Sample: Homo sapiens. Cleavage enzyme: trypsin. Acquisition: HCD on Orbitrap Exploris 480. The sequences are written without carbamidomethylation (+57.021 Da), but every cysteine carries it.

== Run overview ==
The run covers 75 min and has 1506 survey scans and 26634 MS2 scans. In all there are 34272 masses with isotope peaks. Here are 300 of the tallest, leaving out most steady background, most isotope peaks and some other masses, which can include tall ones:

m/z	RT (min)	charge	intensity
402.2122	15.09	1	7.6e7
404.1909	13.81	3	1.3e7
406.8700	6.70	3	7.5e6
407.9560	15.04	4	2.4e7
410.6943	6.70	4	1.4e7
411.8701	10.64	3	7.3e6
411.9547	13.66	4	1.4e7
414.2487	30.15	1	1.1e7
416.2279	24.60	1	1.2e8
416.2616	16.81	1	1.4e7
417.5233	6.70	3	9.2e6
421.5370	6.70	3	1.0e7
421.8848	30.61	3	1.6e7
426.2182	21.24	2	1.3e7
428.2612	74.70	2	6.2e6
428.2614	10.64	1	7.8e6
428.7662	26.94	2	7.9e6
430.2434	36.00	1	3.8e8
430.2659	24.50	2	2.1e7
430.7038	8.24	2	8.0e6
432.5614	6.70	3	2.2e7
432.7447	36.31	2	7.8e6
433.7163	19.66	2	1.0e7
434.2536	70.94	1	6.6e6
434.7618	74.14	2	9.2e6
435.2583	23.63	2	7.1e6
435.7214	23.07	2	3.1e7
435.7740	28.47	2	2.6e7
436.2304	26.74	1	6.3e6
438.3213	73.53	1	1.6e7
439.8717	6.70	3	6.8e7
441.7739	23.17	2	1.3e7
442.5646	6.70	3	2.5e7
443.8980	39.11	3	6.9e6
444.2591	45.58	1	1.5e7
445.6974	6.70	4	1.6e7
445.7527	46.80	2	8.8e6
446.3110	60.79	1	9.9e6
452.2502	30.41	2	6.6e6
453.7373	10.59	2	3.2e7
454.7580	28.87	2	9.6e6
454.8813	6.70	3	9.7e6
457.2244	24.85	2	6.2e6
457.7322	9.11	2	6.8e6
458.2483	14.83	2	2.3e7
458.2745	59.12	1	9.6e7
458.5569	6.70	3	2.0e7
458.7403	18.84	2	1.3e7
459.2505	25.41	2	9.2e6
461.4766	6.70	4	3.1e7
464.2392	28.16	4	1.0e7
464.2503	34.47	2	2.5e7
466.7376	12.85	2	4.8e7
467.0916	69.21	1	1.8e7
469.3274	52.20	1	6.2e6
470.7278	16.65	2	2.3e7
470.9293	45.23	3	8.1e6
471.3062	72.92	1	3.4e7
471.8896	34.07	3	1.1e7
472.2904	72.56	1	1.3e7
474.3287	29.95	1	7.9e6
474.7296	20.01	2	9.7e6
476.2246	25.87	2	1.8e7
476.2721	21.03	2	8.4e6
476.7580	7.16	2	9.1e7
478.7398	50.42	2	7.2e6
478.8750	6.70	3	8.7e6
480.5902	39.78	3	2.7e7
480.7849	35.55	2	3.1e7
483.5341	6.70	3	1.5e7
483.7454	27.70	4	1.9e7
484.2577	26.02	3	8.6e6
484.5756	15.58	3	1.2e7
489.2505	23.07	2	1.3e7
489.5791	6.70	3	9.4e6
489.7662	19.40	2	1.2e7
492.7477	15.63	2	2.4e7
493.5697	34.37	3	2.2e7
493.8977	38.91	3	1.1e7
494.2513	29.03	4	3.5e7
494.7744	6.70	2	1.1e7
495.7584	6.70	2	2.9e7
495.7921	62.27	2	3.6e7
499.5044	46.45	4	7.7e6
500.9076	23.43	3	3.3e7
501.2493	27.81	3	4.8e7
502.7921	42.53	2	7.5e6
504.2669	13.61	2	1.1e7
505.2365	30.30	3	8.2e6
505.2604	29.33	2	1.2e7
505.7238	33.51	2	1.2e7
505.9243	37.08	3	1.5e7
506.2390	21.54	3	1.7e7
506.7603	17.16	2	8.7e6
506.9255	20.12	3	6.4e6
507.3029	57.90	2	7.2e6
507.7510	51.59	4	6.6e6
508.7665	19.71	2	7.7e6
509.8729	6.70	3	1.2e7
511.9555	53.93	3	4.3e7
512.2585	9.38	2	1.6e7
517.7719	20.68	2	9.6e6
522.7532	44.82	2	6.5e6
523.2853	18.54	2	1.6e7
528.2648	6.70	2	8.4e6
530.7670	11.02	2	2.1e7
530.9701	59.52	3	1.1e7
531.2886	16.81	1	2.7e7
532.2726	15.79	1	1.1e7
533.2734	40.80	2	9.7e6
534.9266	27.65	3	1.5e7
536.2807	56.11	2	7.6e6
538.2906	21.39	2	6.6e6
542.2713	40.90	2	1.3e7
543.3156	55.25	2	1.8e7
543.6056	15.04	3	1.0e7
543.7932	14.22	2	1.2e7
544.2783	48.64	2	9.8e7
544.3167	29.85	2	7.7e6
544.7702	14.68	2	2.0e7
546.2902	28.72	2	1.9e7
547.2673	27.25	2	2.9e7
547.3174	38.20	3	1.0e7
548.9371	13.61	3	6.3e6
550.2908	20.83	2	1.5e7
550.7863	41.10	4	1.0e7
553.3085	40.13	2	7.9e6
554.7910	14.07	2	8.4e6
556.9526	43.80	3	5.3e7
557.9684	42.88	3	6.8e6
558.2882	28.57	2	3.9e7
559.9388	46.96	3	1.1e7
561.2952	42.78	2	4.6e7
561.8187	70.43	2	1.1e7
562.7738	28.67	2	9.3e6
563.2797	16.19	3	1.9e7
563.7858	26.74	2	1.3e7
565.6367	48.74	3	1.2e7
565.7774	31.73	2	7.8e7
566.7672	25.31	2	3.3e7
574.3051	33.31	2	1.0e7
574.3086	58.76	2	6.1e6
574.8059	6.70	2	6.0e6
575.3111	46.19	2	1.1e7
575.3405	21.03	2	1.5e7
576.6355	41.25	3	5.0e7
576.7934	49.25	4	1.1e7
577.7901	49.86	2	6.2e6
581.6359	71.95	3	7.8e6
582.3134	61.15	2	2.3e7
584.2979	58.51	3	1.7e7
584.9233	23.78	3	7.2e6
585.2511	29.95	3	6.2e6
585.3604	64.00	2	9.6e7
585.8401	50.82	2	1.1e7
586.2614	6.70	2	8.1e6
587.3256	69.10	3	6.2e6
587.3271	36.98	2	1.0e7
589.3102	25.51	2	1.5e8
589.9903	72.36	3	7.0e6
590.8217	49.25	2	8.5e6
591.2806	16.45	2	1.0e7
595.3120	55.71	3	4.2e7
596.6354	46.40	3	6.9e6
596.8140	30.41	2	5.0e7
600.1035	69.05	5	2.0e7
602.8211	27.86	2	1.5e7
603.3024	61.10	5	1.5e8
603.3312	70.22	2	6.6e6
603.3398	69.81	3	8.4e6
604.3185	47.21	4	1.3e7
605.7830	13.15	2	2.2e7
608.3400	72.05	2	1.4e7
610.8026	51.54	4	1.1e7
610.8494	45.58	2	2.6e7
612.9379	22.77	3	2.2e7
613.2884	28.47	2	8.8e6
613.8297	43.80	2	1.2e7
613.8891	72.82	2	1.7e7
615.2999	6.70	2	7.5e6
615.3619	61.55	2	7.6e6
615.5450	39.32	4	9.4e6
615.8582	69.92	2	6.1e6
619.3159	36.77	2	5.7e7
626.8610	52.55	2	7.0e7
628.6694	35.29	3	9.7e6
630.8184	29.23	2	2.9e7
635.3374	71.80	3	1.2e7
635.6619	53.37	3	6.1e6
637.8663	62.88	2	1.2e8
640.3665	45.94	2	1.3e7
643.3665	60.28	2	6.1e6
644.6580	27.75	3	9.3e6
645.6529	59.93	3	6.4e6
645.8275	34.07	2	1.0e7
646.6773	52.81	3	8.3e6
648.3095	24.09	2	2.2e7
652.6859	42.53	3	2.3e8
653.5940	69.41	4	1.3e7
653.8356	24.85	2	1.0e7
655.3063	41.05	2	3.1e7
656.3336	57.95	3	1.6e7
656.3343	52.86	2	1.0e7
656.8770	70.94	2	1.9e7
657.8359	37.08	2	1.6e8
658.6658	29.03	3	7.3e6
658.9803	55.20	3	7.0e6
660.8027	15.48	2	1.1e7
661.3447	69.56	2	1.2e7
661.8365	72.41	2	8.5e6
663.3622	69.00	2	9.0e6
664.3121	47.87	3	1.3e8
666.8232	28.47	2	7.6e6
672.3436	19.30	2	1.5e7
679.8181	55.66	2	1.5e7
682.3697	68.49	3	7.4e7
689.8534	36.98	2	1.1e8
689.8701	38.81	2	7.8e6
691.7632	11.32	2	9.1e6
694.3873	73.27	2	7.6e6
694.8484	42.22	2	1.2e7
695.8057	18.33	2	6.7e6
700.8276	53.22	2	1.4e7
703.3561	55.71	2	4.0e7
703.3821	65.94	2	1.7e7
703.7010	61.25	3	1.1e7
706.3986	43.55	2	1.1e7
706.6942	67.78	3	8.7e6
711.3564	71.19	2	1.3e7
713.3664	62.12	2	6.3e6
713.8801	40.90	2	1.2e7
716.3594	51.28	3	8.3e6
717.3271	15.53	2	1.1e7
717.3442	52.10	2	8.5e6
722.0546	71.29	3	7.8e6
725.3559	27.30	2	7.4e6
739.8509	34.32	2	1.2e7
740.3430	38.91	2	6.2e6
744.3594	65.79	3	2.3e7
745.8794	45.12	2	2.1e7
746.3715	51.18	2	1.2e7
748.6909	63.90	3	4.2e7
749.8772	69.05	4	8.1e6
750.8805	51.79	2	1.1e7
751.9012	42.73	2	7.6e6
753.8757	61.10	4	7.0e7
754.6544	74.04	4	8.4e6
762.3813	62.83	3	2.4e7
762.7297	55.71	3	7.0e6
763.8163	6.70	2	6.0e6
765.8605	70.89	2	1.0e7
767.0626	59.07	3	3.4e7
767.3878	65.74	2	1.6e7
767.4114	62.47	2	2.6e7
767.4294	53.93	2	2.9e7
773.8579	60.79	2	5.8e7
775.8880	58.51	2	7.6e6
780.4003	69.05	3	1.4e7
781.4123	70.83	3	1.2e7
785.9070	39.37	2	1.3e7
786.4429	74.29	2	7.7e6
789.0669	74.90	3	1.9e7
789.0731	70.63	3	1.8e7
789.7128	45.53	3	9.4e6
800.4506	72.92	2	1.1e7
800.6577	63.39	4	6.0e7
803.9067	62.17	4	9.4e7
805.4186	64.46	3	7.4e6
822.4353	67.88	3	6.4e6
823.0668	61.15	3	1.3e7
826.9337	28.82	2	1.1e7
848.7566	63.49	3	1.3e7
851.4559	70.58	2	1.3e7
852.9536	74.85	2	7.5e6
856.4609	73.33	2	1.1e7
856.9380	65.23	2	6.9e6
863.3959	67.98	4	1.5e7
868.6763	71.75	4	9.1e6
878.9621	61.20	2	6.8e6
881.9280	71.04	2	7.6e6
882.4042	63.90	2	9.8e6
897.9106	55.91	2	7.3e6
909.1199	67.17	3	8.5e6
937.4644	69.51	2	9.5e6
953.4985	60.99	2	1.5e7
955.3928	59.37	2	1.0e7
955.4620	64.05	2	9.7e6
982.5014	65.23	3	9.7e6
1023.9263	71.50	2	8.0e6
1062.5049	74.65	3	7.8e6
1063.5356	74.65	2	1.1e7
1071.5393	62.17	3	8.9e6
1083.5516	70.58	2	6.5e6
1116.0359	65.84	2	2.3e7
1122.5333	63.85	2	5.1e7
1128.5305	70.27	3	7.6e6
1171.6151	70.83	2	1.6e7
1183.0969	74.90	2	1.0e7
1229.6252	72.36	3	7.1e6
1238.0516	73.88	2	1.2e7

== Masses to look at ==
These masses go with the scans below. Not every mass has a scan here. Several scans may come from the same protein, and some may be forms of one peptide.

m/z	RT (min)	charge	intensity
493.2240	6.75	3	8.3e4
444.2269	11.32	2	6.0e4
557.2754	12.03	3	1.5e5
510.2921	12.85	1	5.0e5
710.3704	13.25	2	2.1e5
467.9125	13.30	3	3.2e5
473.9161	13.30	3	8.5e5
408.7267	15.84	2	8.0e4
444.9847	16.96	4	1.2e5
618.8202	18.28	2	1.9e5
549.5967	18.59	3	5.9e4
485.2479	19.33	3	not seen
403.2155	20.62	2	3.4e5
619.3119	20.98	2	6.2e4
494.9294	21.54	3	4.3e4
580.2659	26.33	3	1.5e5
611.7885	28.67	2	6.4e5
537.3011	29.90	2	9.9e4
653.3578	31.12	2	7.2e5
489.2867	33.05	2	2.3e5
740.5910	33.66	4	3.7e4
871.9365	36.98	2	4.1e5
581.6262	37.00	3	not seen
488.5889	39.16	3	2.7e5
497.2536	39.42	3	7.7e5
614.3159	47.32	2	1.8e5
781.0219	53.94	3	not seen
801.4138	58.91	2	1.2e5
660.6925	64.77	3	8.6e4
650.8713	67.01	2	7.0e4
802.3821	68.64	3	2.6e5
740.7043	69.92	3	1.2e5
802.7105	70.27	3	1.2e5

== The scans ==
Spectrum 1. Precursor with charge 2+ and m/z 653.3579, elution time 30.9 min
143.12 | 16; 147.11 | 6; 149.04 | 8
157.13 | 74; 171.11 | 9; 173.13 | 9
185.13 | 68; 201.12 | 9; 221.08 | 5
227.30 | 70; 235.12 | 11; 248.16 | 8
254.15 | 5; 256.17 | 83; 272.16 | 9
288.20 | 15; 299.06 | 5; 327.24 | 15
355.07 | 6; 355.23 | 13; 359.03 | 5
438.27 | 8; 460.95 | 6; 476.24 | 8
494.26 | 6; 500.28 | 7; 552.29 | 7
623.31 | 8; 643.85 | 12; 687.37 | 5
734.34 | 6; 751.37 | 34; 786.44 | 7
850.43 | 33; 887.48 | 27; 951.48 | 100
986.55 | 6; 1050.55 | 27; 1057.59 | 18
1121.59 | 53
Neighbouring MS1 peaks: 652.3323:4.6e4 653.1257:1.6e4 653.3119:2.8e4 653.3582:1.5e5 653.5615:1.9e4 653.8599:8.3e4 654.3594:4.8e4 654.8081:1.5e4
Match: AIAVTVQEM[Oxidation]VTK
Posterior probability: 99%
From: Talin-1 (TLN1, Q9Y490)
Assignments: y1 +K at 147.11, y2 +T at 248.16, y4 +M[Oxidation]V at 494.26, y5 +E at 623.31, y6 +Q at 751.37, y7 +V at 850.43, y8 +T at 951.48, y8++ at 476.24, y9 +V at 1050.55, y10 +A at 1121.59, b2 +AI at 185.13, b3 +A at 256.17, b4 +V at 355.23, y6-CH4SO at 687.37, y6-NH3 at 734.34, y7-CH4SO at 786.44, y8-CH4SO at 887.48, y9-CH4SO at 986.55, y10-CH4SO at 1057.59, y10-H2O++ at 552.29, b5-H2O at 438.27, a2 at 157.13, a4 at 327.24, int(AV-CO) at 143.12, int(AV) at 171.11, int(VT-CO) at 173.13, int(VT) at 201.12, int(AVT-H2O) at 254.15, int(AVT) at 272.16

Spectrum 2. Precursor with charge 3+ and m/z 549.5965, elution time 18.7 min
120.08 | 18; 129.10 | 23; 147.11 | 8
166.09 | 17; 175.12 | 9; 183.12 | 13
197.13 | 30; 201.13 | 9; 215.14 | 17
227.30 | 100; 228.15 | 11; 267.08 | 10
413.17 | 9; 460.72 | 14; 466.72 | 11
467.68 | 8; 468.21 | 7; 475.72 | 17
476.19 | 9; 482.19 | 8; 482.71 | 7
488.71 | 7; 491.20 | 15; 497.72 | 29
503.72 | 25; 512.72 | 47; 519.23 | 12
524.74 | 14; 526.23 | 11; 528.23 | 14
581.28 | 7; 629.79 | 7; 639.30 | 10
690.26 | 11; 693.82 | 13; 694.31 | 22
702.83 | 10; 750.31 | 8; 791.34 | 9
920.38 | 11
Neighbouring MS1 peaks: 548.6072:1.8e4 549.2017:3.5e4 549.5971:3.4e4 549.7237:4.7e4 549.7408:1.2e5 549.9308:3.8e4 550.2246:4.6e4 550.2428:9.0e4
Match: ELQDLKEEEEEQK
Posterior probability: 99%
From: Inositol 1,4,5-triphosphate receptor associated 1 (IRAG1, Q9Y6F6)
Assignments: y1 +K at 147.11, y6 at 791.34, y7 +E at 920.38, y8++ +K at 524.74, y9++ +L at 581.28, y11++ +QD at 702.83, y1-H2O at 129.10, y10-H2O++ at 629.79, y11-H2O++ at 693.82, y11-NH3++ at 694.31, b4-H2O at 468.21, a2 at 215.14

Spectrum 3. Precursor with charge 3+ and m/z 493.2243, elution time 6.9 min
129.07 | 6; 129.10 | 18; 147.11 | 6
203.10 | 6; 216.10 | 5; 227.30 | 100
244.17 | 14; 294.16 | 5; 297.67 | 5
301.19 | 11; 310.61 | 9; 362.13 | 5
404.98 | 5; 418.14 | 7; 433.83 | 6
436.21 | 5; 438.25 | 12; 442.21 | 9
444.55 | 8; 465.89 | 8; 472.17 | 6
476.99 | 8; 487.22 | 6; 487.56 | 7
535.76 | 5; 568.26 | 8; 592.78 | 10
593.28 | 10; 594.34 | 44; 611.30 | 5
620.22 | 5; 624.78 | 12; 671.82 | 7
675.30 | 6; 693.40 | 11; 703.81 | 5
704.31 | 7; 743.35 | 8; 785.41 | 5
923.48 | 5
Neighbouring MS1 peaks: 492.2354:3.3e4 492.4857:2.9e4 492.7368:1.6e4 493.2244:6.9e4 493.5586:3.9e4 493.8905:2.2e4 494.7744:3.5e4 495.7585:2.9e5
Match: AGTNM[Dioxidation]MM[Oxidation]VGVHGPK
Posterior probability: 30%
Close rivals: AGTNM[Dioxidation]M[Oxidation]MVGVHGPK [30%]; AGTNMM[Dioxidation]M[Oxidation]VGVHGPK [25%]
Localization is not certain.
From: Filamin-C (FLNC, Q14315)
Assignments (best match): y1 +K at 147.11, y2 +P at 244.17, y3 +G at 301.19, y4 +H at 438.25, y6 +GV at 594.34, y6++ at 297.67, y7 +V at 693.40, y11++ at 624.78, y12++ +T at 675.30, y13++ +G at 703.81, b2 +AG at 129.07, y1-H2O at 129.10, y11-CH4SO++ at 592.78, y13-CH4SO++ at 671.82, b6-H2O at 620.22, p-H2O+++ at 487.22, int(GVH) at 294.16, p-H2O+++ M+1 at 487.56, y11-CH4SO++ M+1 at 593.28, y13++ M+1 at 704.31

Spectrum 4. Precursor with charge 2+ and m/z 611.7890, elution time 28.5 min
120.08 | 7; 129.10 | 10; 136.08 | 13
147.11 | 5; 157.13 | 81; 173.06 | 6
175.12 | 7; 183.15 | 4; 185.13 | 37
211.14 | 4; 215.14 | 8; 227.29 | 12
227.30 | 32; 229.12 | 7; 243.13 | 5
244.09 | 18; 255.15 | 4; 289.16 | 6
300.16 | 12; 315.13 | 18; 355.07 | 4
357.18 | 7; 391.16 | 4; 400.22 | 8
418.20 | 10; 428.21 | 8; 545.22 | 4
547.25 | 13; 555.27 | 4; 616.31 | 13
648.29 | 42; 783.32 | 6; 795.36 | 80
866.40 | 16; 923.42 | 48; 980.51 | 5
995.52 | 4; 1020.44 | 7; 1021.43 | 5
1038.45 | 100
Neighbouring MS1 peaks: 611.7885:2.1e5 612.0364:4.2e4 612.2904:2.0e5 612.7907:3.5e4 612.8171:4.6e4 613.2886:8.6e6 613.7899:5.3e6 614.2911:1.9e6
Match: ALDGAFTEENR
Posterior probability: 99%
From: Talin-1 (TLN1, Q9Y490)
Assignments: y1 +R at 175.12, y2 +N at 289.16, y3 +E at 418.20, y4 +E at 547.25, y5 +T at 648.29, y6 +F at 795.36, y7 +A at 866.40, y8 +G at 923.42, y9 +D at 1038.45, b2 +AL at 185.13, b3 +D at 300.16, b4 +G at 357.18, b5 +A at 428.21, y9-H2O at 1020.44, y9-NH3 at 1021.43, a2 at 157.13, a5 at 400.22, int(DG) at 173.06, int(LD) at 229.12, int(EN) at 244.09, int(DGAF) at 391.16, Imm-F at 120.08

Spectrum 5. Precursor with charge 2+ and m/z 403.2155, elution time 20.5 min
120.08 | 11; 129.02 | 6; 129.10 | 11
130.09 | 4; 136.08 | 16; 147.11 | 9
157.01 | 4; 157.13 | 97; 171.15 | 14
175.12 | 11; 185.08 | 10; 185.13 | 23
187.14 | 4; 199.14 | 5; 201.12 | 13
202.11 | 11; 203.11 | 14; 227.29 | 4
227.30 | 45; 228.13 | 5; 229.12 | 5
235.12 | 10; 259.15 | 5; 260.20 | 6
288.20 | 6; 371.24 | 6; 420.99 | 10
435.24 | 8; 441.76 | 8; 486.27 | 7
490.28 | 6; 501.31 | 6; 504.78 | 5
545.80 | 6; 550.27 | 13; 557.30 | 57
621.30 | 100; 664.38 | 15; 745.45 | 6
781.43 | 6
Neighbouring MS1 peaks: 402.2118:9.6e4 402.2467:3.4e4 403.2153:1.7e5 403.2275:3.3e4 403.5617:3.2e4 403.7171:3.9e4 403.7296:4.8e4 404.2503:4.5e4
Match: AIADM[Oxidation]LR
Posterior probability: 99%
From: Talin-1 (TLN1, Q9Y490)
Assignments: y1 +R at 175.12, y2 +L at 288.20, y3 +M[Oxidation] at 435.24, y4 +D at 550.27, y5 +A at 621.30, b2 +AI at 185.13, y3-CH4SO at 371.24, y4-CH4SO at 486.27, y5-CH4SO at 557.30, a2 at 157.13

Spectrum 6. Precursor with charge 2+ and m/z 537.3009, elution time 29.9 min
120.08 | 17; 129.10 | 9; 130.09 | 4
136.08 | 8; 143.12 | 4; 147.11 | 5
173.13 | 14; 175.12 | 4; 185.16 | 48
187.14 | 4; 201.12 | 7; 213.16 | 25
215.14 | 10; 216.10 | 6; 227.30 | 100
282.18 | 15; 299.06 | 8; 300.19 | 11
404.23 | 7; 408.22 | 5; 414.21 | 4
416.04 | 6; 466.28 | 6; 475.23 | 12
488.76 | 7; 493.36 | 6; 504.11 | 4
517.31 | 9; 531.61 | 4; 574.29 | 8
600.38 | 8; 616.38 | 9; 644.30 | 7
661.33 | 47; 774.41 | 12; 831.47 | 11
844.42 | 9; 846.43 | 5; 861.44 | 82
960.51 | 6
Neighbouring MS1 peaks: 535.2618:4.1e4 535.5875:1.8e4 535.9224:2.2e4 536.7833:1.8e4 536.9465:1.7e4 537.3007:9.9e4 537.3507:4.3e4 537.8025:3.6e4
Match: LVSISVGREN
Posterior probability: 99%
From: Sushi domain-containing protein 5 (SUSD5, O60279)
Assignments: y4 at 475.23, y5 +V at 574.29, y6 +S at 661.33, y7 +I at 774.41, y8 +S at 861.44, y9 +V at 960.51, b2 +LV at 213.16, b3 +S at 300.19, y6-NH3 at 644.30, y8-NH3 at 844.42, b3-H2O at 282.18, a2 at 185.16, int(SI-CO) at 173.13, int(SI) at 201.12

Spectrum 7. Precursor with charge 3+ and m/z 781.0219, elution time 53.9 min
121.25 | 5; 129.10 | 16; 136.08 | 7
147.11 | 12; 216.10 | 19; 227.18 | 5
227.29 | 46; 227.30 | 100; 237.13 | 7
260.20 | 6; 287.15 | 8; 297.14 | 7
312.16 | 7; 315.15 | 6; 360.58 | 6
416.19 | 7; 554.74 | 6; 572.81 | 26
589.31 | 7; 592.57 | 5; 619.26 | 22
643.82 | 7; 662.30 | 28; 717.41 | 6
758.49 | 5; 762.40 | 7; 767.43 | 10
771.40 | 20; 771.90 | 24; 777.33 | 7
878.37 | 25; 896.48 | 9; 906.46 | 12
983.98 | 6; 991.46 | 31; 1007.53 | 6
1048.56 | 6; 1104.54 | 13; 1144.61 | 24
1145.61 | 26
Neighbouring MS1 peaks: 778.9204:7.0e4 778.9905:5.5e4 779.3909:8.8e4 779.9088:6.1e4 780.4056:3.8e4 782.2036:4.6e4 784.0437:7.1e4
Match: RGLFDEEM[Oxidation]NEILTDPSDDTK
Posterior probability: 90%
From: Plectin (PLEC, Q15149)
Assignments: y1 +K at 147.11, y6 at 662.30, y7 +D at 777.33, y8 +T at 878.37, y9 +L at 991.46, y10 +I at 1104.54, b5 at 589.31, b9++ at 554.74, b10++ +E at 619.26, y1-H2O at 129.10

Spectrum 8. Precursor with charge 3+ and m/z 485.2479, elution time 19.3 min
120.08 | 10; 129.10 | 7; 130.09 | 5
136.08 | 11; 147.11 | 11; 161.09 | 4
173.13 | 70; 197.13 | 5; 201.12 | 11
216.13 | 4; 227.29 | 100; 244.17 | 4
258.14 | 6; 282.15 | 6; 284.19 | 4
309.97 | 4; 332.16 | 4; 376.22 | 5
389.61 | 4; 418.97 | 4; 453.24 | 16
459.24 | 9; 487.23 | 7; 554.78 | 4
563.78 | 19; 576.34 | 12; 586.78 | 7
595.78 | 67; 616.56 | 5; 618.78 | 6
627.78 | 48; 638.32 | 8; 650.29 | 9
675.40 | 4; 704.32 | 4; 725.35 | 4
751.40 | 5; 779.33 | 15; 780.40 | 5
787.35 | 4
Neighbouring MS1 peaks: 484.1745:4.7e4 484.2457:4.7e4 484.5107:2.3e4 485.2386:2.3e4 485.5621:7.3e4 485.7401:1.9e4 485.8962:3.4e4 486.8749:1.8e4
Match: NRESYEVSLTQK
Posterior probability: 95%
From: OCIA domain-containing protein 1 (OCIAD1, Q9NX40)
Assignments: y1 +K at 147.11, y3 +TQ at 376.22, y5 +SL at 576.34, y6 +V at 675.40, b4 at 487.23, b5 +Y at 650.29, b6 +E at 779.33, y1-H2O at 129.10, y1-NH3 at 130.09, y2-NH3 at 258.14, Imm-Y at 136.08

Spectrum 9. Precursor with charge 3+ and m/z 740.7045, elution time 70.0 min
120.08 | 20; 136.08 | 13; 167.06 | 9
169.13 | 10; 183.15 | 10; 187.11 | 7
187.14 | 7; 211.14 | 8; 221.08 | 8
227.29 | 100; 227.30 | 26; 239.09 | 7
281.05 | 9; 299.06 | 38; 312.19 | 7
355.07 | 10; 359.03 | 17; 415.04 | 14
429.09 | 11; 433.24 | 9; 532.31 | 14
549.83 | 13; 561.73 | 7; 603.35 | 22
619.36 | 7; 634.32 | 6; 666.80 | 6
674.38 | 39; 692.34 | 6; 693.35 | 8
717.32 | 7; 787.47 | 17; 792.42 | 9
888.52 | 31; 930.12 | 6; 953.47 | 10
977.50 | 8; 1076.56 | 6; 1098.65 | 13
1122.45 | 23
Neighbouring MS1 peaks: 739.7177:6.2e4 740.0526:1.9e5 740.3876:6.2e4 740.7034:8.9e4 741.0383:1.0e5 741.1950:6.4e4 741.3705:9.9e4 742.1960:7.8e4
Match: VSQM[Oxidation]AQYFEPLTLAAVGAASK with a sodium ion in place of a proton (+21.982 Da) (unlocalised)
Posterior probability: 40%
From: Talin-1 (TLN1, Q9Y490), if the peptide is right
Assignments: y5 at 433.24, y6 +V at 532.31, y7 +A at 603.35, y8 +A at 674.38, y9 +L at 787.47, y10 +T at 888.52, y12 +PL at 1098.65, y12++ at 549.83, y18++ at 953.47, b2 +VS at 187.11, b9 at 1122.45, int(PLT) at 312.19, Imm-F at 120.08, Imm-Y at 136.08

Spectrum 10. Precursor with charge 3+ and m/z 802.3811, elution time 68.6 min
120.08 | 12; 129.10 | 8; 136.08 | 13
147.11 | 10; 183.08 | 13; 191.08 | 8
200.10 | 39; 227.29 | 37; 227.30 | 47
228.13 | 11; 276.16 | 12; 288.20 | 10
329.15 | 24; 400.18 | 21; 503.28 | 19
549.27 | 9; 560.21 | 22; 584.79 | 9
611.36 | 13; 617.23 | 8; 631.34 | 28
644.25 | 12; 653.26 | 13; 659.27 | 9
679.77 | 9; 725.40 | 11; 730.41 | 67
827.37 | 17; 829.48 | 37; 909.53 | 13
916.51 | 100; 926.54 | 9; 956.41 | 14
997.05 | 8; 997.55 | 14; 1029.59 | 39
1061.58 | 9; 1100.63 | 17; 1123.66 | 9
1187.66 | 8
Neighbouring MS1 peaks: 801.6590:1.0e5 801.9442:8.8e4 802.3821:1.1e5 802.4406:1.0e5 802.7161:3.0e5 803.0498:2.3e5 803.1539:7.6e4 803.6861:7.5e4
Match: AQEACGPLEM[Oxidation]DSALSVVQNLEK
Posterior probability: 99%
From: Talin-1 (TLN1, Q9Y490)
Assignments: y1 +K at 147.11, y2 +E at 276.16, y4 +NL at 503.28, y5 +Q at 631.34, y6 +V at 730.41, y7 +V at 829.48, y8 +S at 916.51, y9 +L at 1029.59, y10 +A at 1100.63, y11 +S at 1187.66, b2 +AQ at 200.10, b3 +E at 329.15, b4 +A at 400.18, b5 +C at 560.21, b6 +G at 617.23, b8 +PL at 827.37, b9 +E at 956.41, y1-H2O at 129.10, b2-NH3 at 183.08, int(VQ) at 228.13

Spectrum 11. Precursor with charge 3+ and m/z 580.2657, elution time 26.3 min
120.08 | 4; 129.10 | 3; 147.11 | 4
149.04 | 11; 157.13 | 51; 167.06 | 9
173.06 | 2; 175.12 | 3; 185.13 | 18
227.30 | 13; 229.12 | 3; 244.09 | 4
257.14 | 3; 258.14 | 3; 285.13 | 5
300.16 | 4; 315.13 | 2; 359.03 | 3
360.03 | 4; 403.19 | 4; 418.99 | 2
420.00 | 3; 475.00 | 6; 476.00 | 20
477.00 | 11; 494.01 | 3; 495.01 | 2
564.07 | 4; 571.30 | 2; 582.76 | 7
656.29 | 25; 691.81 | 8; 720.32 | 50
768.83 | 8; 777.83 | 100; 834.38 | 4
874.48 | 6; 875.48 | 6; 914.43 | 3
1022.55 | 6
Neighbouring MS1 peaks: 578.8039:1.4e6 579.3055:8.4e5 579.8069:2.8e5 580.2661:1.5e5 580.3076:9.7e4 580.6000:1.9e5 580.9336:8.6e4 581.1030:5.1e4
Relative to scan 4, the neutral mass is about 516.21 Da heavier. Shared peaks include that scan's b2, b3 and y1.
Match: ALDGAFTEEN[Deamidated]RAQCR
Posterior probability: 70%
Close rivals: ALDGAFTEENRAQ[Deamidated]CR [30%]
Localization is not certain.
From: Talin-1 (TLN1, Q9Y490)
Assignments (best match): y1 +R at 175.12, y6++ at 403.19, y9++ +TEE at 582.76, y10++ +F at 656.29, y11++ +A at 691.81, y12++ +G at 720.32, y13++ +D at 777.83, y14++ +L at 834.38, b2 +AL at 185.13, b3 +D at 300.16, y13-H2O++ at 768.83, a2 at 157.13, int(DG) at 173.06, int(LD) at 229.12, int(DGA) at 244.09, Imm-F at 120.08

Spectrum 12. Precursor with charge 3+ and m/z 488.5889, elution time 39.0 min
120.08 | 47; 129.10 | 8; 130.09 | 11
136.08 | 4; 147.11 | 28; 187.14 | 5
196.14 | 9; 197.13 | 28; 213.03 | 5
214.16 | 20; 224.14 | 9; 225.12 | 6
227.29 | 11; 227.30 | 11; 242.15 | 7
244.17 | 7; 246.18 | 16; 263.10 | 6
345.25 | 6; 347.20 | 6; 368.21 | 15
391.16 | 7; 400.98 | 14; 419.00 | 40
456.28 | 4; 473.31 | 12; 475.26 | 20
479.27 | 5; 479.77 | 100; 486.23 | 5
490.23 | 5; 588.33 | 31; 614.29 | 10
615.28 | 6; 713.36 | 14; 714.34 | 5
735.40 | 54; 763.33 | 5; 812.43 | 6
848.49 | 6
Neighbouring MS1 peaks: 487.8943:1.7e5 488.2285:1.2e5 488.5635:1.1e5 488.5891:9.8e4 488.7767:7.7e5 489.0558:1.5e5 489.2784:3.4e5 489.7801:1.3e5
Match: TM[Oxidation]LESAGGLIQTAR
Posterior probability: 90%
From: Talin-1 (TLN1, Q9Y490)
Assignments: y3 +TAR at 347.20, y4 +Q at 475.26, y5 +I at 588.33, b8 at 763.33

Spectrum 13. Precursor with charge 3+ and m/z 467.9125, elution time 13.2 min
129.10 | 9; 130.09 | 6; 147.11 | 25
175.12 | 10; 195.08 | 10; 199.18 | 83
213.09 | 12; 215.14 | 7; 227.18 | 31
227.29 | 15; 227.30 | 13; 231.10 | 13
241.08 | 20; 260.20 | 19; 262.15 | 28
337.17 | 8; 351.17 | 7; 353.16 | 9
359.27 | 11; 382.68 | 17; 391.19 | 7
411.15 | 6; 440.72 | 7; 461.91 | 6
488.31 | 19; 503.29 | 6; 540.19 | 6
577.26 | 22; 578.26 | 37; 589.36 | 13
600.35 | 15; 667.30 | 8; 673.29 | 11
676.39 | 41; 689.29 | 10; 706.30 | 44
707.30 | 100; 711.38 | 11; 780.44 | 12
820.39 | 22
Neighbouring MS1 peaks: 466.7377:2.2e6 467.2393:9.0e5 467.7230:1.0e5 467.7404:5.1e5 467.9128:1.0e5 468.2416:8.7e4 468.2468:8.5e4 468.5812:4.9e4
Match: HSQPAT[Dehydrated]PTPLQSR
Posterior probability: 20%
Close rivals: HSQPATPT[Dehydrated]PLQSR [15%]
Localization is not certain.
From: PDZ and LIM domain protein 7 (PDLIM7, Q9NR12), if the peptide is right
Assignments (best match): y1 +R at 175.12, y2 +S at 262.15, y4 +LQ at 503.29, y5 +P at 600.35, b3 +HSQ at 353.16, b7++ at 351.17, y7-H2O at 780.44, p-H2O+++ at 461.91

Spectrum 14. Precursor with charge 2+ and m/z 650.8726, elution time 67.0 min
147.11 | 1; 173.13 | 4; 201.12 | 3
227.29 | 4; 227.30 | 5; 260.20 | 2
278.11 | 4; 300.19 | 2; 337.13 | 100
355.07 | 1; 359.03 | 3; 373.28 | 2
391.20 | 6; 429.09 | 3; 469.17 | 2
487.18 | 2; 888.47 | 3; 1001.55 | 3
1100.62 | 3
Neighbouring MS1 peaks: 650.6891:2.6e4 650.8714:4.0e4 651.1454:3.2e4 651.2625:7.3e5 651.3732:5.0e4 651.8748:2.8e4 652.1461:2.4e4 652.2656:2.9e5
Match: TVVLGDLLIDDK
Posterior probability: 90%
From: 5'(3')-deoxyribonucleotidase, cytosolic type (NT5C, Q8TCD5)
Assignments: y1 +K at 147.11, y8 at 888.47, y9 +L at 1001.55, y10 +V at 1100.62, b2 +TV at 201.12, b3 +V at 300.19, a2 at 173.13

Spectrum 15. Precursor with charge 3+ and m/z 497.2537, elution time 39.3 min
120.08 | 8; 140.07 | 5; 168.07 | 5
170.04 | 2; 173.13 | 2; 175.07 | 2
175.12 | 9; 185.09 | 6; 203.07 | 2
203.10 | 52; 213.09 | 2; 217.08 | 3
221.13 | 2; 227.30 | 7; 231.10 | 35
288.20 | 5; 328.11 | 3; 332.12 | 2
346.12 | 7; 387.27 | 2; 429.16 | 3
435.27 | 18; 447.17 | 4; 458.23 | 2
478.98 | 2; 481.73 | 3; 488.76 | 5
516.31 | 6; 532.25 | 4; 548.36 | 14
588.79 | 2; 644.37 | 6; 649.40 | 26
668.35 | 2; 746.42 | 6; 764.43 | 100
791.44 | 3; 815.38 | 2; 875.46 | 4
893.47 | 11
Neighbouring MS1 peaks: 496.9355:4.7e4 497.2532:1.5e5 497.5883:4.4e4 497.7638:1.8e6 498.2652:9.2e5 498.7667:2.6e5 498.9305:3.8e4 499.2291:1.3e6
Match: EALLTFM[Oxidation]EQVHR
Posterior probability: 90%
From: Adipocyte enhancer-binding protein 1 (AEBP1, Q8IUX7)
Assignments: y1 +R at 175.12, y5 at 668.35, y6 +M[Oxidation] at 815.38, y7++ +F at 481.73, y8++ +T at 532.25, y9++ +L at 588.79, Imm-F at 120.08
Probably co-isolated: TEDTIFLR (2+), giving b2 at 231.10, y2 at 288.20, b3 at 346.12, y3 at 435.27, b4 at 447.17, y4 at 548.36, y5 at 649.40, y6 at 764.43, y7 at 893.47

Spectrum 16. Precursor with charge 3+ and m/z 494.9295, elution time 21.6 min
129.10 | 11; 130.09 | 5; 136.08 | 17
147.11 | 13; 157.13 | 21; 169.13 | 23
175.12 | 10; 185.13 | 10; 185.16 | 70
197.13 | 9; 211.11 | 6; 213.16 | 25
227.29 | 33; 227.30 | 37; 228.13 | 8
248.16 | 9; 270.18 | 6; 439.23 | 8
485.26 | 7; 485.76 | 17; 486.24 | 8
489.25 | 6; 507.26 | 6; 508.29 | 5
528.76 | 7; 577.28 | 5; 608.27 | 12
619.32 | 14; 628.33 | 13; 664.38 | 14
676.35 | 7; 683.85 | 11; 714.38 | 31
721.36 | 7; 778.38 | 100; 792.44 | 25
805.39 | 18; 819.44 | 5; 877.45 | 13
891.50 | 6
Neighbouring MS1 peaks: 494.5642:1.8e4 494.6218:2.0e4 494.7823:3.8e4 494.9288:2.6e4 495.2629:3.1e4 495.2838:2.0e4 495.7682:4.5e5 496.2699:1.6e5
Match: VQELGHGCAALVTK
Posterior probability: 90%
From: Talin-1 (TLN1, Q9Y490)
Assignments: y1 +K at 147.11, y2 +T at 248.16, y8 at 819.44, y10++ +GH at 507.26, y12++ +EL at 628.33, b2 +VQ at 228.13, b7 at 721.36, y1-H2O at 129.10, y1-NH3 at 130.09, y12-H2O++ at 619.32, y13-NH3++ at 683.85, b2-NH3 at 211.11, p-NH3+++ at 489.25
Probably co-isolated: IVGLDQM[Oxidation]AK (2+), giving b2 at 213.16, b3 at 270.18, y5 at 608.27, y7 at 778.38, y8 at 877.45

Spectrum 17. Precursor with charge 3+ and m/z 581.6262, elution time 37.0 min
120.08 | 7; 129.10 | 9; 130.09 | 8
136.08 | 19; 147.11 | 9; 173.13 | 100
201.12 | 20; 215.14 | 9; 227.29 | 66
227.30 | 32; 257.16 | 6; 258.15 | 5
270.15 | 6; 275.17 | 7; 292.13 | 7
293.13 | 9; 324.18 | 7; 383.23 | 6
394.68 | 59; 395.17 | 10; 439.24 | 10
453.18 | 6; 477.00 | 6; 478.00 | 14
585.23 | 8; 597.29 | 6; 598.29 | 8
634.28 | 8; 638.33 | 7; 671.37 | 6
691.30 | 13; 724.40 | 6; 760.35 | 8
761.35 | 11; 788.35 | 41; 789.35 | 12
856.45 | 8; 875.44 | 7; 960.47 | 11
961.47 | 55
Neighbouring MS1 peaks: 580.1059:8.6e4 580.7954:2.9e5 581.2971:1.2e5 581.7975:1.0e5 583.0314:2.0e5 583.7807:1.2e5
Match: TSIVQAAAGGVPGGGSNN[Deamidated]GK
Posterior probability: 75%
Close rivals: TSIVQAAAGGVPGGGSN[Deamidated]NGK [10%]
Localization is not certain.
From: PDZ and LIM domain protein 7 (PDLIM7, Q9NR12)
Assignments (best match): y1 +K at 147.11, y7 at 634.28, y8 +G at 691.30, y9 +P at 788.35, y9++ at 394.68, b7 at 671.37, b10 +AGG at 856.45, y1-H2O at 129.10, y1-NH3 at 130.09, b4-H2O at 383.23, b8-H2O at 724.40

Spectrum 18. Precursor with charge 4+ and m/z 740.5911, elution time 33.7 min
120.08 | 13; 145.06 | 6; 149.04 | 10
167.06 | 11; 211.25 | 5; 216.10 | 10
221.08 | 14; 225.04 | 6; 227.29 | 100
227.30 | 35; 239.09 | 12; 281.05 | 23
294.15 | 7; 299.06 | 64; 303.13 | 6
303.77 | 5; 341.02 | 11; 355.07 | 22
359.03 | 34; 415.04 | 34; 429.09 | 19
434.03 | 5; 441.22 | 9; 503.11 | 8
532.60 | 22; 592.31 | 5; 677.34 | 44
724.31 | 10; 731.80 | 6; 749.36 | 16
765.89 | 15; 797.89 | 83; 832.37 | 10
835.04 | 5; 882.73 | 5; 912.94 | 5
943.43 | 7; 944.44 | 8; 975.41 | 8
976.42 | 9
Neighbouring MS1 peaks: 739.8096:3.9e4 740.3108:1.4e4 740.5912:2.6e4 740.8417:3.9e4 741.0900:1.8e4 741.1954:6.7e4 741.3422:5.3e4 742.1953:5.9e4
Match: SGASGPENFQVGSM[Oxidation]PPAQQQITSGQM[Oxidation]HR
Posterior probability: 90%
From: Talin-1 (TLN1, Q9Y490)
Assignments: y7 at 832.37, y13++ at 749.36, y14++ +P at 797.89, y17++ +GSM[Oxidation] at 943.43, b2 +SG at 145.06, b3 +A at 216.10, b4 +S at 303.13, b10 at 975.41, y14-CH4SO++ at 765.89, Imm-F at 120.08, b10 M+1 at 976.42

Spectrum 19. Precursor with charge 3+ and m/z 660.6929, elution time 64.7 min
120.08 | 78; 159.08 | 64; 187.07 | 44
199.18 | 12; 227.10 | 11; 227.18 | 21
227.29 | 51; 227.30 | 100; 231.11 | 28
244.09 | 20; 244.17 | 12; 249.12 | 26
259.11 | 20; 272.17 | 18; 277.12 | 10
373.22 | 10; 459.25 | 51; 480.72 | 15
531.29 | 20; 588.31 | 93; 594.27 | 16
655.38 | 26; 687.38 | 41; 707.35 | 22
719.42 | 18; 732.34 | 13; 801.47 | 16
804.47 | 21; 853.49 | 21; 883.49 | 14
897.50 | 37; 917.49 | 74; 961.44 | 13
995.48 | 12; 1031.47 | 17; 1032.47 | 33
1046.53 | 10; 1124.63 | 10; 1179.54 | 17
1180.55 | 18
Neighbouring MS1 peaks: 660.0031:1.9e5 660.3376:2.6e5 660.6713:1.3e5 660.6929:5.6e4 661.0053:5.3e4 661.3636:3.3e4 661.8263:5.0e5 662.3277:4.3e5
Match: DAGEGLLTVQILDPEGKPK
Posterior probability: 99%
From: Filamin-C (FLNC, Q14315)
Assignments: y2 +PK at 244.17, y6 at 655.38, y8 +LD at 883.49, y10 +QI at 1124.63, y13++ +LTV at 719.42, y15++ +GL at 804.47, y17++ +GE at 897.50, b2 +DA at 187.07, b3 +G at 244.09, b18++ at 917.49, a2 at 159.08
Probably co-isolated: LLEM[Oxidation]EEQAAFLVGSATPR (3+), giving b2 at 227.18, y2 at 272.17, y3 at 373.22, y5 at 531.29, y6 at 588.31, y7 at 687.38, b9 at 1031.47

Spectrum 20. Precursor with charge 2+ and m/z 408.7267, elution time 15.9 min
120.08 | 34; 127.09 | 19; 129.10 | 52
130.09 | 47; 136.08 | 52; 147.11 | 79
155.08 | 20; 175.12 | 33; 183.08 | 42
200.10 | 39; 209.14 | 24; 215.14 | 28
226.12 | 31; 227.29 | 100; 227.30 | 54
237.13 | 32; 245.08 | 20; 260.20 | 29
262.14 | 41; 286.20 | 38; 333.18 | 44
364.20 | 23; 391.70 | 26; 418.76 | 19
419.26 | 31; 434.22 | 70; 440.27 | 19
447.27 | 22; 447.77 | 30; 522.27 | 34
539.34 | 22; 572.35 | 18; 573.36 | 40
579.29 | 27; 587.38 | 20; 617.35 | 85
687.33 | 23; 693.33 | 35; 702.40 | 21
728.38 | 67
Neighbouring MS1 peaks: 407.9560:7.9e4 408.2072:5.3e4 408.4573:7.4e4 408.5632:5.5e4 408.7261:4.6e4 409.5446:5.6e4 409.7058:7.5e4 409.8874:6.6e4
Match: AQEDILK
Posterior probability: 95%
From: Band 4.1-like protein 2 (EPB41L2, O43491)
Assignments: y1 +K at 147.11, y2 +L at 260.20, y5 +EDI at 617.35, b2 +AQ at 200.10, y1-H2O at 129.10, y1-NH3 at 130.09, y6-NH3 at 728.38, y6-H2O++ at 364.20, b2-NH3 at 183.08

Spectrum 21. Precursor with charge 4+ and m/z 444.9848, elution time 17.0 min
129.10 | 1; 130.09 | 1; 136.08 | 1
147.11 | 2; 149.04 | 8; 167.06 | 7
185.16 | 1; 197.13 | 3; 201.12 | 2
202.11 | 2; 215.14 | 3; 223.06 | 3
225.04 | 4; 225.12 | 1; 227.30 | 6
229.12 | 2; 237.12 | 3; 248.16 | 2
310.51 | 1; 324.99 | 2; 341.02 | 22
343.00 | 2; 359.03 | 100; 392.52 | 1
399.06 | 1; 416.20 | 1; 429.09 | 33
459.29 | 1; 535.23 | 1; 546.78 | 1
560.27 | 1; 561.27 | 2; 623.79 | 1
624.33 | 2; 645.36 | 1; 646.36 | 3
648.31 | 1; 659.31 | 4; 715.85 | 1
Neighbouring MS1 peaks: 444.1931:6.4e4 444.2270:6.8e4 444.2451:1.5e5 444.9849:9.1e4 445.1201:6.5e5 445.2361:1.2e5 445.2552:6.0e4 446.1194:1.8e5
Match: HRVQ[Deamidated]ELGHGCAALVTK
Posterior probability: 55%
Close rivals: HR[Deamidated]VQELGHGCAALVTK [5%]
Localization is not certain.
From: Talin-1 (TLN1, Q9Y490), if the peptide is right
Assignments (best match): y1 +K at 147.11, y2 +T at 248.16, b10+++ at 392.52, b11++ +A at 623.79, b11+++ at 416.20, b12++ +A at 659.31, b13++ +L at 715.85, y1-H2O at 129.10, y1-NH3 at 130.09

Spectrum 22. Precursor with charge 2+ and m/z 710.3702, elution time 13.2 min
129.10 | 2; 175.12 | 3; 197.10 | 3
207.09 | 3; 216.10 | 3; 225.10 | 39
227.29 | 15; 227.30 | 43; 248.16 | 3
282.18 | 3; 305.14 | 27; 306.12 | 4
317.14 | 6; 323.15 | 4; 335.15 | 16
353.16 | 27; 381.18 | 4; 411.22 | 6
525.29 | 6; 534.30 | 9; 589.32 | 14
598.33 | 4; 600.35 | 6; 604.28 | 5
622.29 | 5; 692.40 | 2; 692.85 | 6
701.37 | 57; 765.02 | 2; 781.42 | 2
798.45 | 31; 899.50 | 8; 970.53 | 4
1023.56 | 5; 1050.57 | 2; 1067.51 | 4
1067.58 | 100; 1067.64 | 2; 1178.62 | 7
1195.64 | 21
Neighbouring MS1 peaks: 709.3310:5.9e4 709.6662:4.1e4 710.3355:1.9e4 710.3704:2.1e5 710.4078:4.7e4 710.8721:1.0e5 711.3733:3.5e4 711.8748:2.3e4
Match: HSQPATPTPLQSR
Posterior probability: 99%
From: PDZ and LIM domain protein 7 (PDLIM7, Q9NR12)
Assignments: y1 +R at 175.12, y5 at 600.35, y7 +PT at 798.45, y8 +T at 899.50, y9 +A at 970.53, y10 +P at 1067.58, y10++ at 534.30, y11 +Q at 1195.64, y11++ at 598.33, b2 +HS at 225.10, b3 +Q at 353.16, b6 +PAT at 622.29, y7-NH3 at 781.42, y10-NH3 at 1050.57, y10-H2O++ at 525.29, y11-NH3 at 1178.62, y11-H2O++ at 589.32, b2-H2O at 207.09, b3-H2O at 335.15, b6-H2O at 604.28, a2 at 197.10, p-H2O++ at 701.37, int(SQ) at 216.10

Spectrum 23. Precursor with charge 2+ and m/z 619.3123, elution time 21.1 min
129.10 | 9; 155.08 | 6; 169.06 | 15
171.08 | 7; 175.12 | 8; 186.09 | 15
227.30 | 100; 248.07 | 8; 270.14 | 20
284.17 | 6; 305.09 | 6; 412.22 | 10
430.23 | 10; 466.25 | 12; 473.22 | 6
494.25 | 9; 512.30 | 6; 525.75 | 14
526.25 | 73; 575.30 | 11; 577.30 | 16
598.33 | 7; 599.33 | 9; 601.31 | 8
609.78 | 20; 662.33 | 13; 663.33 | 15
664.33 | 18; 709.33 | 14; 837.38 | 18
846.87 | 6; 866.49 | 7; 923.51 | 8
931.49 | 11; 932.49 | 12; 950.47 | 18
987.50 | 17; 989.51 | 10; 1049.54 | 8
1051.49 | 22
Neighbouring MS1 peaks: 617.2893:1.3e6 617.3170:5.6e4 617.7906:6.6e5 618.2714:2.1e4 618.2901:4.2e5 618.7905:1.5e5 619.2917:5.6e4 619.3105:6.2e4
Match: STVLQQQYN[Deamidated]R
Posterior probability: 40%
Close rivals: STVLQQ[Deamidated]QYNR [35%]; STVLQQQ[Deamidated]YNR [20%]
Localization is not certain.
From: Talin-1 (TLN1, Q9Y490)
Assignments (best match): y1 +R at 175.12, y5 at 709.33, y6 +Q at 837.38, y7 +L at 950.47, y8 +V at 1049.54, b2-H2O at 171.08, b3-H2O at 270.14

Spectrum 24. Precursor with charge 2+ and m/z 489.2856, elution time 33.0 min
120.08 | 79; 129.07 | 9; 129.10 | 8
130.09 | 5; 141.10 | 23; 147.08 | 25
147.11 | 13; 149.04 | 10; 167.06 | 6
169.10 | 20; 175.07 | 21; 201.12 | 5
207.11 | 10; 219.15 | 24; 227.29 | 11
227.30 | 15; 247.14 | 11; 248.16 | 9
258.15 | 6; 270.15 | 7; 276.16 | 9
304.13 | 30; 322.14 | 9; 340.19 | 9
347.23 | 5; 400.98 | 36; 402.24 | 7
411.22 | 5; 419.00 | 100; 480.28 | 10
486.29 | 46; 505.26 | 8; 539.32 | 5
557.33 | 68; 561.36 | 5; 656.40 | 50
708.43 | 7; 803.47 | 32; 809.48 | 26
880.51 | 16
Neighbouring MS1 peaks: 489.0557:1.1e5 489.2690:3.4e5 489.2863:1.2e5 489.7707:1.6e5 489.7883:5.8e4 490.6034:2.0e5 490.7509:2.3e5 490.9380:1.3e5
Match: PATFTIVTK
Posterior probability: 99%
From: Filamin-C (FLNC, Q14315)
Assignments: y1 +K at 147.11, y2 +T at 248.16, y3 +V at 347.23, y5 +TI at 561.36, y6 +F at 708.43, y7 +T at 809.48, y8 +A at 880.51, b2 +PA at 169.10, b3 +T at 270.15, y1-H2O at 129.10, y1-NH3 at 130.09, a2 at 141.10, p-H2O++ at 480.28, Imm-F at 120.08

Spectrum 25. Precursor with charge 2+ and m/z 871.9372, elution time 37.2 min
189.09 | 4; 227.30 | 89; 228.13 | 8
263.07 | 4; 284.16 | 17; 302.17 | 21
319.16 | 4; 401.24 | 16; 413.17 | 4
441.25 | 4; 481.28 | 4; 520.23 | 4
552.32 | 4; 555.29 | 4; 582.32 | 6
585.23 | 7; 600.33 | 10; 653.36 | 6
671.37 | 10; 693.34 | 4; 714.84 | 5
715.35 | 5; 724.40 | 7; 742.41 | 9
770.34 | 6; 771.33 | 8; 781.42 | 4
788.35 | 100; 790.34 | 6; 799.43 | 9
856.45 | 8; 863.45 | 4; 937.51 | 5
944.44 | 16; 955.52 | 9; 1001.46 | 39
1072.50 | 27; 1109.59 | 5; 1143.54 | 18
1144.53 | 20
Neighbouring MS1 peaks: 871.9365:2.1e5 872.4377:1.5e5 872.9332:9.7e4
Match: TSIVQAAAGGVPGGGSNN[Deamidated]GK
Posterior probability: 90%
From: PDZ and LIM domain protein 7 (PDLIM7, Q9NR12)
Assignments: y3 +N[Deamidated]GK at 319.16, y5 +SN at 520.23, y9 at 788.35, y11 +GV at 944.44, y12 +G at 1001.46, y13 +A at 1072.50, y14 +A at 1143.54, b2 +TS at 189.09, b3 +I at 302.17, b4 +V at 401.24, b6 +QA at 600.33, b7 +A at 671.37, b8 +A at 742.41, b9 +G at 799.43, b10 +G at 856.45, b11 +V at 955.52, b13 +PG at 1109.59, y9-H2O at 770.34, y9-NH3 at 771.33, b3-H2O at 284.16, b6-H2O at 582.32, b7-H2O at 653.36, b8-H2O at 724.40, b9-H2O at 781.42, b11-H2O at 937.51, int(VQ) at 228.13

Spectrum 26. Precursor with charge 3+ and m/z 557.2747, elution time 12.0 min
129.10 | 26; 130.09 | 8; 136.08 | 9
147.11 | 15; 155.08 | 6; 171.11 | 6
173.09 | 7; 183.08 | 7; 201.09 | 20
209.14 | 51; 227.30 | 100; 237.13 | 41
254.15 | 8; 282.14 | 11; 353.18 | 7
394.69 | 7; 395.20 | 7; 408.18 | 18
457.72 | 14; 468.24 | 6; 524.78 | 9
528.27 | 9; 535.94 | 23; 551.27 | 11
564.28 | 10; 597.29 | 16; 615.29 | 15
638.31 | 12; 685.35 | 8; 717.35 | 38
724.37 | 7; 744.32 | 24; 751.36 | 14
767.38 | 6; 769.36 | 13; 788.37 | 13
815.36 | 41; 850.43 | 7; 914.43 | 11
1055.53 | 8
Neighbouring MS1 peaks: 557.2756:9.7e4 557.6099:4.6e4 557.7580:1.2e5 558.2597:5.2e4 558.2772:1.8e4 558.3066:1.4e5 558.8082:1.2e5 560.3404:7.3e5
Match: HVSAYGPGLSHGM[Oxidation]VNK
Posterior probability: 90%
From: Filamin-C (FLNC, Q14315)
Assignments: y1 +K at 147.11, y5 at 564.28, y7 +SH at 788.37, y7++ at 394.69, y10 +PGL at 1055.53, y10++ at 528.27, y12++ +YG at 638.31, y14++ +SA at 717.35, b2 +HV at 237.13, b4 +SA at 395.20, b6 +YG at 615.29, b8 +PG at 769.36, y1-H2O at 129.10, y1-NH3 at 130.09, y7-CH4SO at 724.37, y14-CH4SO++ at 685.35, a2 at 209.14, p-CH4SO+++ at 535.94, p-H2O+++ at 551.27, int(GP) at 155.08, int(GL) at 171.11, Imm-Y at 136.08

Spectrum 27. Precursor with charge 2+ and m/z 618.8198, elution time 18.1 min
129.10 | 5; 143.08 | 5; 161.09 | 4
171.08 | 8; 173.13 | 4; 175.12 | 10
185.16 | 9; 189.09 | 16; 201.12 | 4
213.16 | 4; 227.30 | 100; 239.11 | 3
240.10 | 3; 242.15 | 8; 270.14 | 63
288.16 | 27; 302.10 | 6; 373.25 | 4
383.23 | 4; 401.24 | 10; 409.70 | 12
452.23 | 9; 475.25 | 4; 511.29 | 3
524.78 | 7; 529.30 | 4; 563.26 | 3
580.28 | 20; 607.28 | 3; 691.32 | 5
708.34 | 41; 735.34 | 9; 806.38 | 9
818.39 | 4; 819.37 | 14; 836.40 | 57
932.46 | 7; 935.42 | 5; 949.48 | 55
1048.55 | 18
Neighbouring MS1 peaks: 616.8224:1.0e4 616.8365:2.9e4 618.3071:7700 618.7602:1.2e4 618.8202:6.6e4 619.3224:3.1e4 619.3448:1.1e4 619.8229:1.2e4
Match: STVLQQQYNR
Posterior probability: 99%
From: Talin-1 (TLN1, Q9Y490)
Assignments: y1 +R at 175.12, y3 +YN at 452.23, y4 +Q at 580.28, y5 +Q at 708.34, y6 +Q at 836.40, y7 +L at 949.48, y7++ at 475.25, y8 +V at 1048.55, y8++ at 524.78, b2 +ST at 189.09, b3 +V at 288.16, b4 +L at 401.24, b5 +Q at 529.30, y4-NH3 at 563.26, y5-NH3 at 691.32, y6-NH3 at 819.37, y7-NH3 at 932.46, b2-H2O at 171.08, b3-H2O at 270.14, b4-H2O at 383.23, b5-H2O at 511.29, a2 at 161.09, a4 at 373.25, int(TV-CO) at 173.13, int(VL-CO) at 185.16, int(TV) at 201.12, int(VL) at 213.16, int(LQ) at 242.15
Probably co-isolated: DGEEAGAYDGPR (2+), giving b3 at 302.10, y5 at 607.28, y7 at 735.34, y8 at 806.38, y9 at 935.42

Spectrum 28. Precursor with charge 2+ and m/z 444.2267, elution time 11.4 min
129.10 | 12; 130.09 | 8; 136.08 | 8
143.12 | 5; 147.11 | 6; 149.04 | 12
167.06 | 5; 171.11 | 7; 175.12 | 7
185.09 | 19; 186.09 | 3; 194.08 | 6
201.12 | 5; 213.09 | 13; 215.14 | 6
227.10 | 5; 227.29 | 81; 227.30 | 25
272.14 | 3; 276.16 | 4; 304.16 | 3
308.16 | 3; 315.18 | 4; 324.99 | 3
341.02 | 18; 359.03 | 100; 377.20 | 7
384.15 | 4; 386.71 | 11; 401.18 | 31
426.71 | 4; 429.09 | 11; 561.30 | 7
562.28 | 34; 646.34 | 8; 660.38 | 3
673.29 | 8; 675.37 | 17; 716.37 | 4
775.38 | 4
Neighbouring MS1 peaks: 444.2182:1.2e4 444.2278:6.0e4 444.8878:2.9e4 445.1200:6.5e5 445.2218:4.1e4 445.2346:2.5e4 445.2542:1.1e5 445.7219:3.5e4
Match: DPLGQTEK
Posterior probability: 99%
From: Olfactomedin-like protein 3 (OLFML3, Q9NRN5)
Assignments: y1 +K at 147.11, y2 +E at 276.16, y3 +T at 377.20, y5 +GQ at 562.28, y6 +L at 675.37, y7++ +P at 386.71, b2 +DP at 213.09, y1-H2O at 129.10, y1-NH3 at 130.09, b3-H2O at 308.16, a2 at 185.09

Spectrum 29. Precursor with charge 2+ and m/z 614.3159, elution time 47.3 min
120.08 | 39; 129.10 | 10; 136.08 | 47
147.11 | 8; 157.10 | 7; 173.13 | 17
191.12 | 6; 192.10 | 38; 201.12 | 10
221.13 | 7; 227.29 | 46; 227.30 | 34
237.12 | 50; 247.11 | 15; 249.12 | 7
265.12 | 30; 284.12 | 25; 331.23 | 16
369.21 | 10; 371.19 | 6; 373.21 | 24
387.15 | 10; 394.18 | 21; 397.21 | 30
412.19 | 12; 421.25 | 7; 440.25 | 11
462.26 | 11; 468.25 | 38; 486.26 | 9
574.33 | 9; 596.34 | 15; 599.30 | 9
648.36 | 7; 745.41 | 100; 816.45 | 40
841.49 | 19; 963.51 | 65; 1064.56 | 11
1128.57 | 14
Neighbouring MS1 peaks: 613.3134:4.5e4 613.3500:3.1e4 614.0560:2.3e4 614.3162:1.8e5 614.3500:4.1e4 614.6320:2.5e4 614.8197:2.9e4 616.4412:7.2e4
Match: YTFAPSVSLN[Deamidated]K
Posterior probability: 95%
From: PDZ and LIM domain protein 7 (PDLIM7, Q9NR12)
Assignments: y1 +K at 147.11, y4 +SLN[Deamidated] at 462.26, y6 +SV at 648.36, y7 +P at 745.41, y7++ at 373.21, y8 +A at 816.45, y9 +F at 963.51, y10 +T at 1064.56, b2 +YT at 265.12, b3 +F at 412.19, y1-H2O at 129.10, b2-H2O at 247.11, b3-H2O at 394.18, a2 at 237.12, int(SL-CO) at 173.13, int(SL) at 201.12, int(TF-CO) at 221.13, int(TF) at 249.12, int(PSVS) at 371.19, int(PSVSLN[Deamidated]) at 599.30, Imm-F at 120.08, Imm-Y at 136.08

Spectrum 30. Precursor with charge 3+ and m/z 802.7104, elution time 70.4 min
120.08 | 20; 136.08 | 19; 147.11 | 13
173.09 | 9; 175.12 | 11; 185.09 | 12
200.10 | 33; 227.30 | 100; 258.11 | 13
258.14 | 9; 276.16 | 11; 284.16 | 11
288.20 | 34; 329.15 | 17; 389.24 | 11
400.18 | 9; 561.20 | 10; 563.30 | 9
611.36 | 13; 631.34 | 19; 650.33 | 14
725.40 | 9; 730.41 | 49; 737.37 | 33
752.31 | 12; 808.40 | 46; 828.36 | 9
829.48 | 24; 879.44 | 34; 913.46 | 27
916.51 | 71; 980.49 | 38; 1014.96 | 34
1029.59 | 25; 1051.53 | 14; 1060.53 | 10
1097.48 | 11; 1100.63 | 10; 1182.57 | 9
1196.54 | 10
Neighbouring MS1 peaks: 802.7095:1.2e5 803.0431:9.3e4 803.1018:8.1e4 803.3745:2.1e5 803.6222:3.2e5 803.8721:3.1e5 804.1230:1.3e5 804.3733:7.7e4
Match: not identified

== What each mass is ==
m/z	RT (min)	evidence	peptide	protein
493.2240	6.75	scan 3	AGTNM[Dioxidation]MM[Oxidation]VGVHGPK (site uncertain)	FLNC
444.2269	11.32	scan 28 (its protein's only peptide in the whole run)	DPLGQTEK	OLFML3 (rests on one peptide)
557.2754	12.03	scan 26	HVSAYGPGLSHGM[Oxidation]VNK	FLNC
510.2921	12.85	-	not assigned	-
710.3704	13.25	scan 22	HSQPATPTPLQSR	PDLIM7
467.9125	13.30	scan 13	HSQPAT[Dehydrated]PTPLQSR (only a guess)	PDLIM7, if the peptide is right
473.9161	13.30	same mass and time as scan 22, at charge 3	HSQPATPTPLQSR	PDLIM7
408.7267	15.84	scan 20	AQEDILK	EPB41L2
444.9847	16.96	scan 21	HRVQ[Deamidated]ELGHGCAALVTK (uncertain)	TLN1, if the peptide is right
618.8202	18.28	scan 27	STVLQQQYNR	TLN1
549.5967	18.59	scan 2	ELQDLKEEEEEQK	IRAG1
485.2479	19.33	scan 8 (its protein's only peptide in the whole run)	NRESYEVSLTQK	OCIAD1 (rests on one peptide)
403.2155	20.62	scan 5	AIADM[Oxidation]LR	TLN1
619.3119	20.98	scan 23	STVLQQQYN[Deamidated]R (site uncertain)	TLN1
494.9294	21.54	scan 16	VQELGHGCAALVTK	TLN1
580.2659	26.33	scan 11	ALDGAFTEEN[Deamidated]RAQCR (site uncertain)	TLN1
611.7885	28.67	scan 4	ALDGAFTEENR	TLN1
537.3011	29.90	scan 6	LVSISVGREN	SUSD5
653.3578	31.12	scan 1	AIAVTVQEM[Oxidation]VTK	TLN1
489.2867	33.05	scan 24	PATFTIVTK	FLNC
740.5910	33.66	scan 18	SGASGPENFQVGSM[Oxidation]PPAQQQITSGQM[Oxidation]HR	TLN1
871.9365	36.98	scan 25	TSIVQAAAGGVPGGGSNN[Deamidated]GK	PDLIM7
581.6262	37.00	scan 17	TSIVQAAAGGVPGGGSNN[Deamidated]GK (site uncertain)	PDLIM7
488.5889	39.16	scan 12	TM[Oxidation]LESAGGLIQTAR	TLN1
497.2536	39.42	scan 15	EALLTFM[Oxidation]EQVHR	AEBP1
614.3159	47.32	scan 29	YTFAPSVSLN[Deamidated]K	PDLIM7
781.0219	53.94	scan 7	RGLFDEEM[Oxidation]NEILTDPSDDTK	PLEC
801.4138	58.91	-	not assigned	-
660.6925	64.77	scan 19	DAGEGLLTVQILDPEGKPK	FLNC
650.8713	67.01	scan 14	TVVLGDLLIDDK	NT5C
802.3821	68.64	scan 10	AQEACGPLEM[Oxidation]DSALSVVQNLEK	TLN1
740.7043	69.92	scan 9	VSQM[Oxidation]AQYFEPLTLAAVGAASK plus a sodium ion in place of a proton (+21.982 Da), site not determined (only a guess)	TLN1, if the peptide is right
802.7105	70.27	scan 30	not assigned	-

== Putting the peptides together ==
- Scans 1, 4, 5, 10, 11, 12, 16, 18, 23 and 27: 9 peptides of Talin-1 (TLN1, Q9Y490). These scans cover residues 429-438, 455-482, 1041-1062, 1545-1559, 1605-1618, 1863-1874, 1920-1933 and 2211-2217 of its 2541 residues. Scans 9 and 21 may belong here too.
- Scans 3, 19, 24 and 26: 4 peptides of Filamin-C (FLNC, Q14315). These scans cover residues 1568-1586, 1861-1885 and 2663-2676 of its 2725 residues.
- Scans 17, 22, 25 and 29: 3 peptides of PDZ and LIM domain protein 7 (PDLIM7, Q9NR12). These scans cover residues 104-114 and 246-278 of its 457 residues. Scan 13 may belong here too.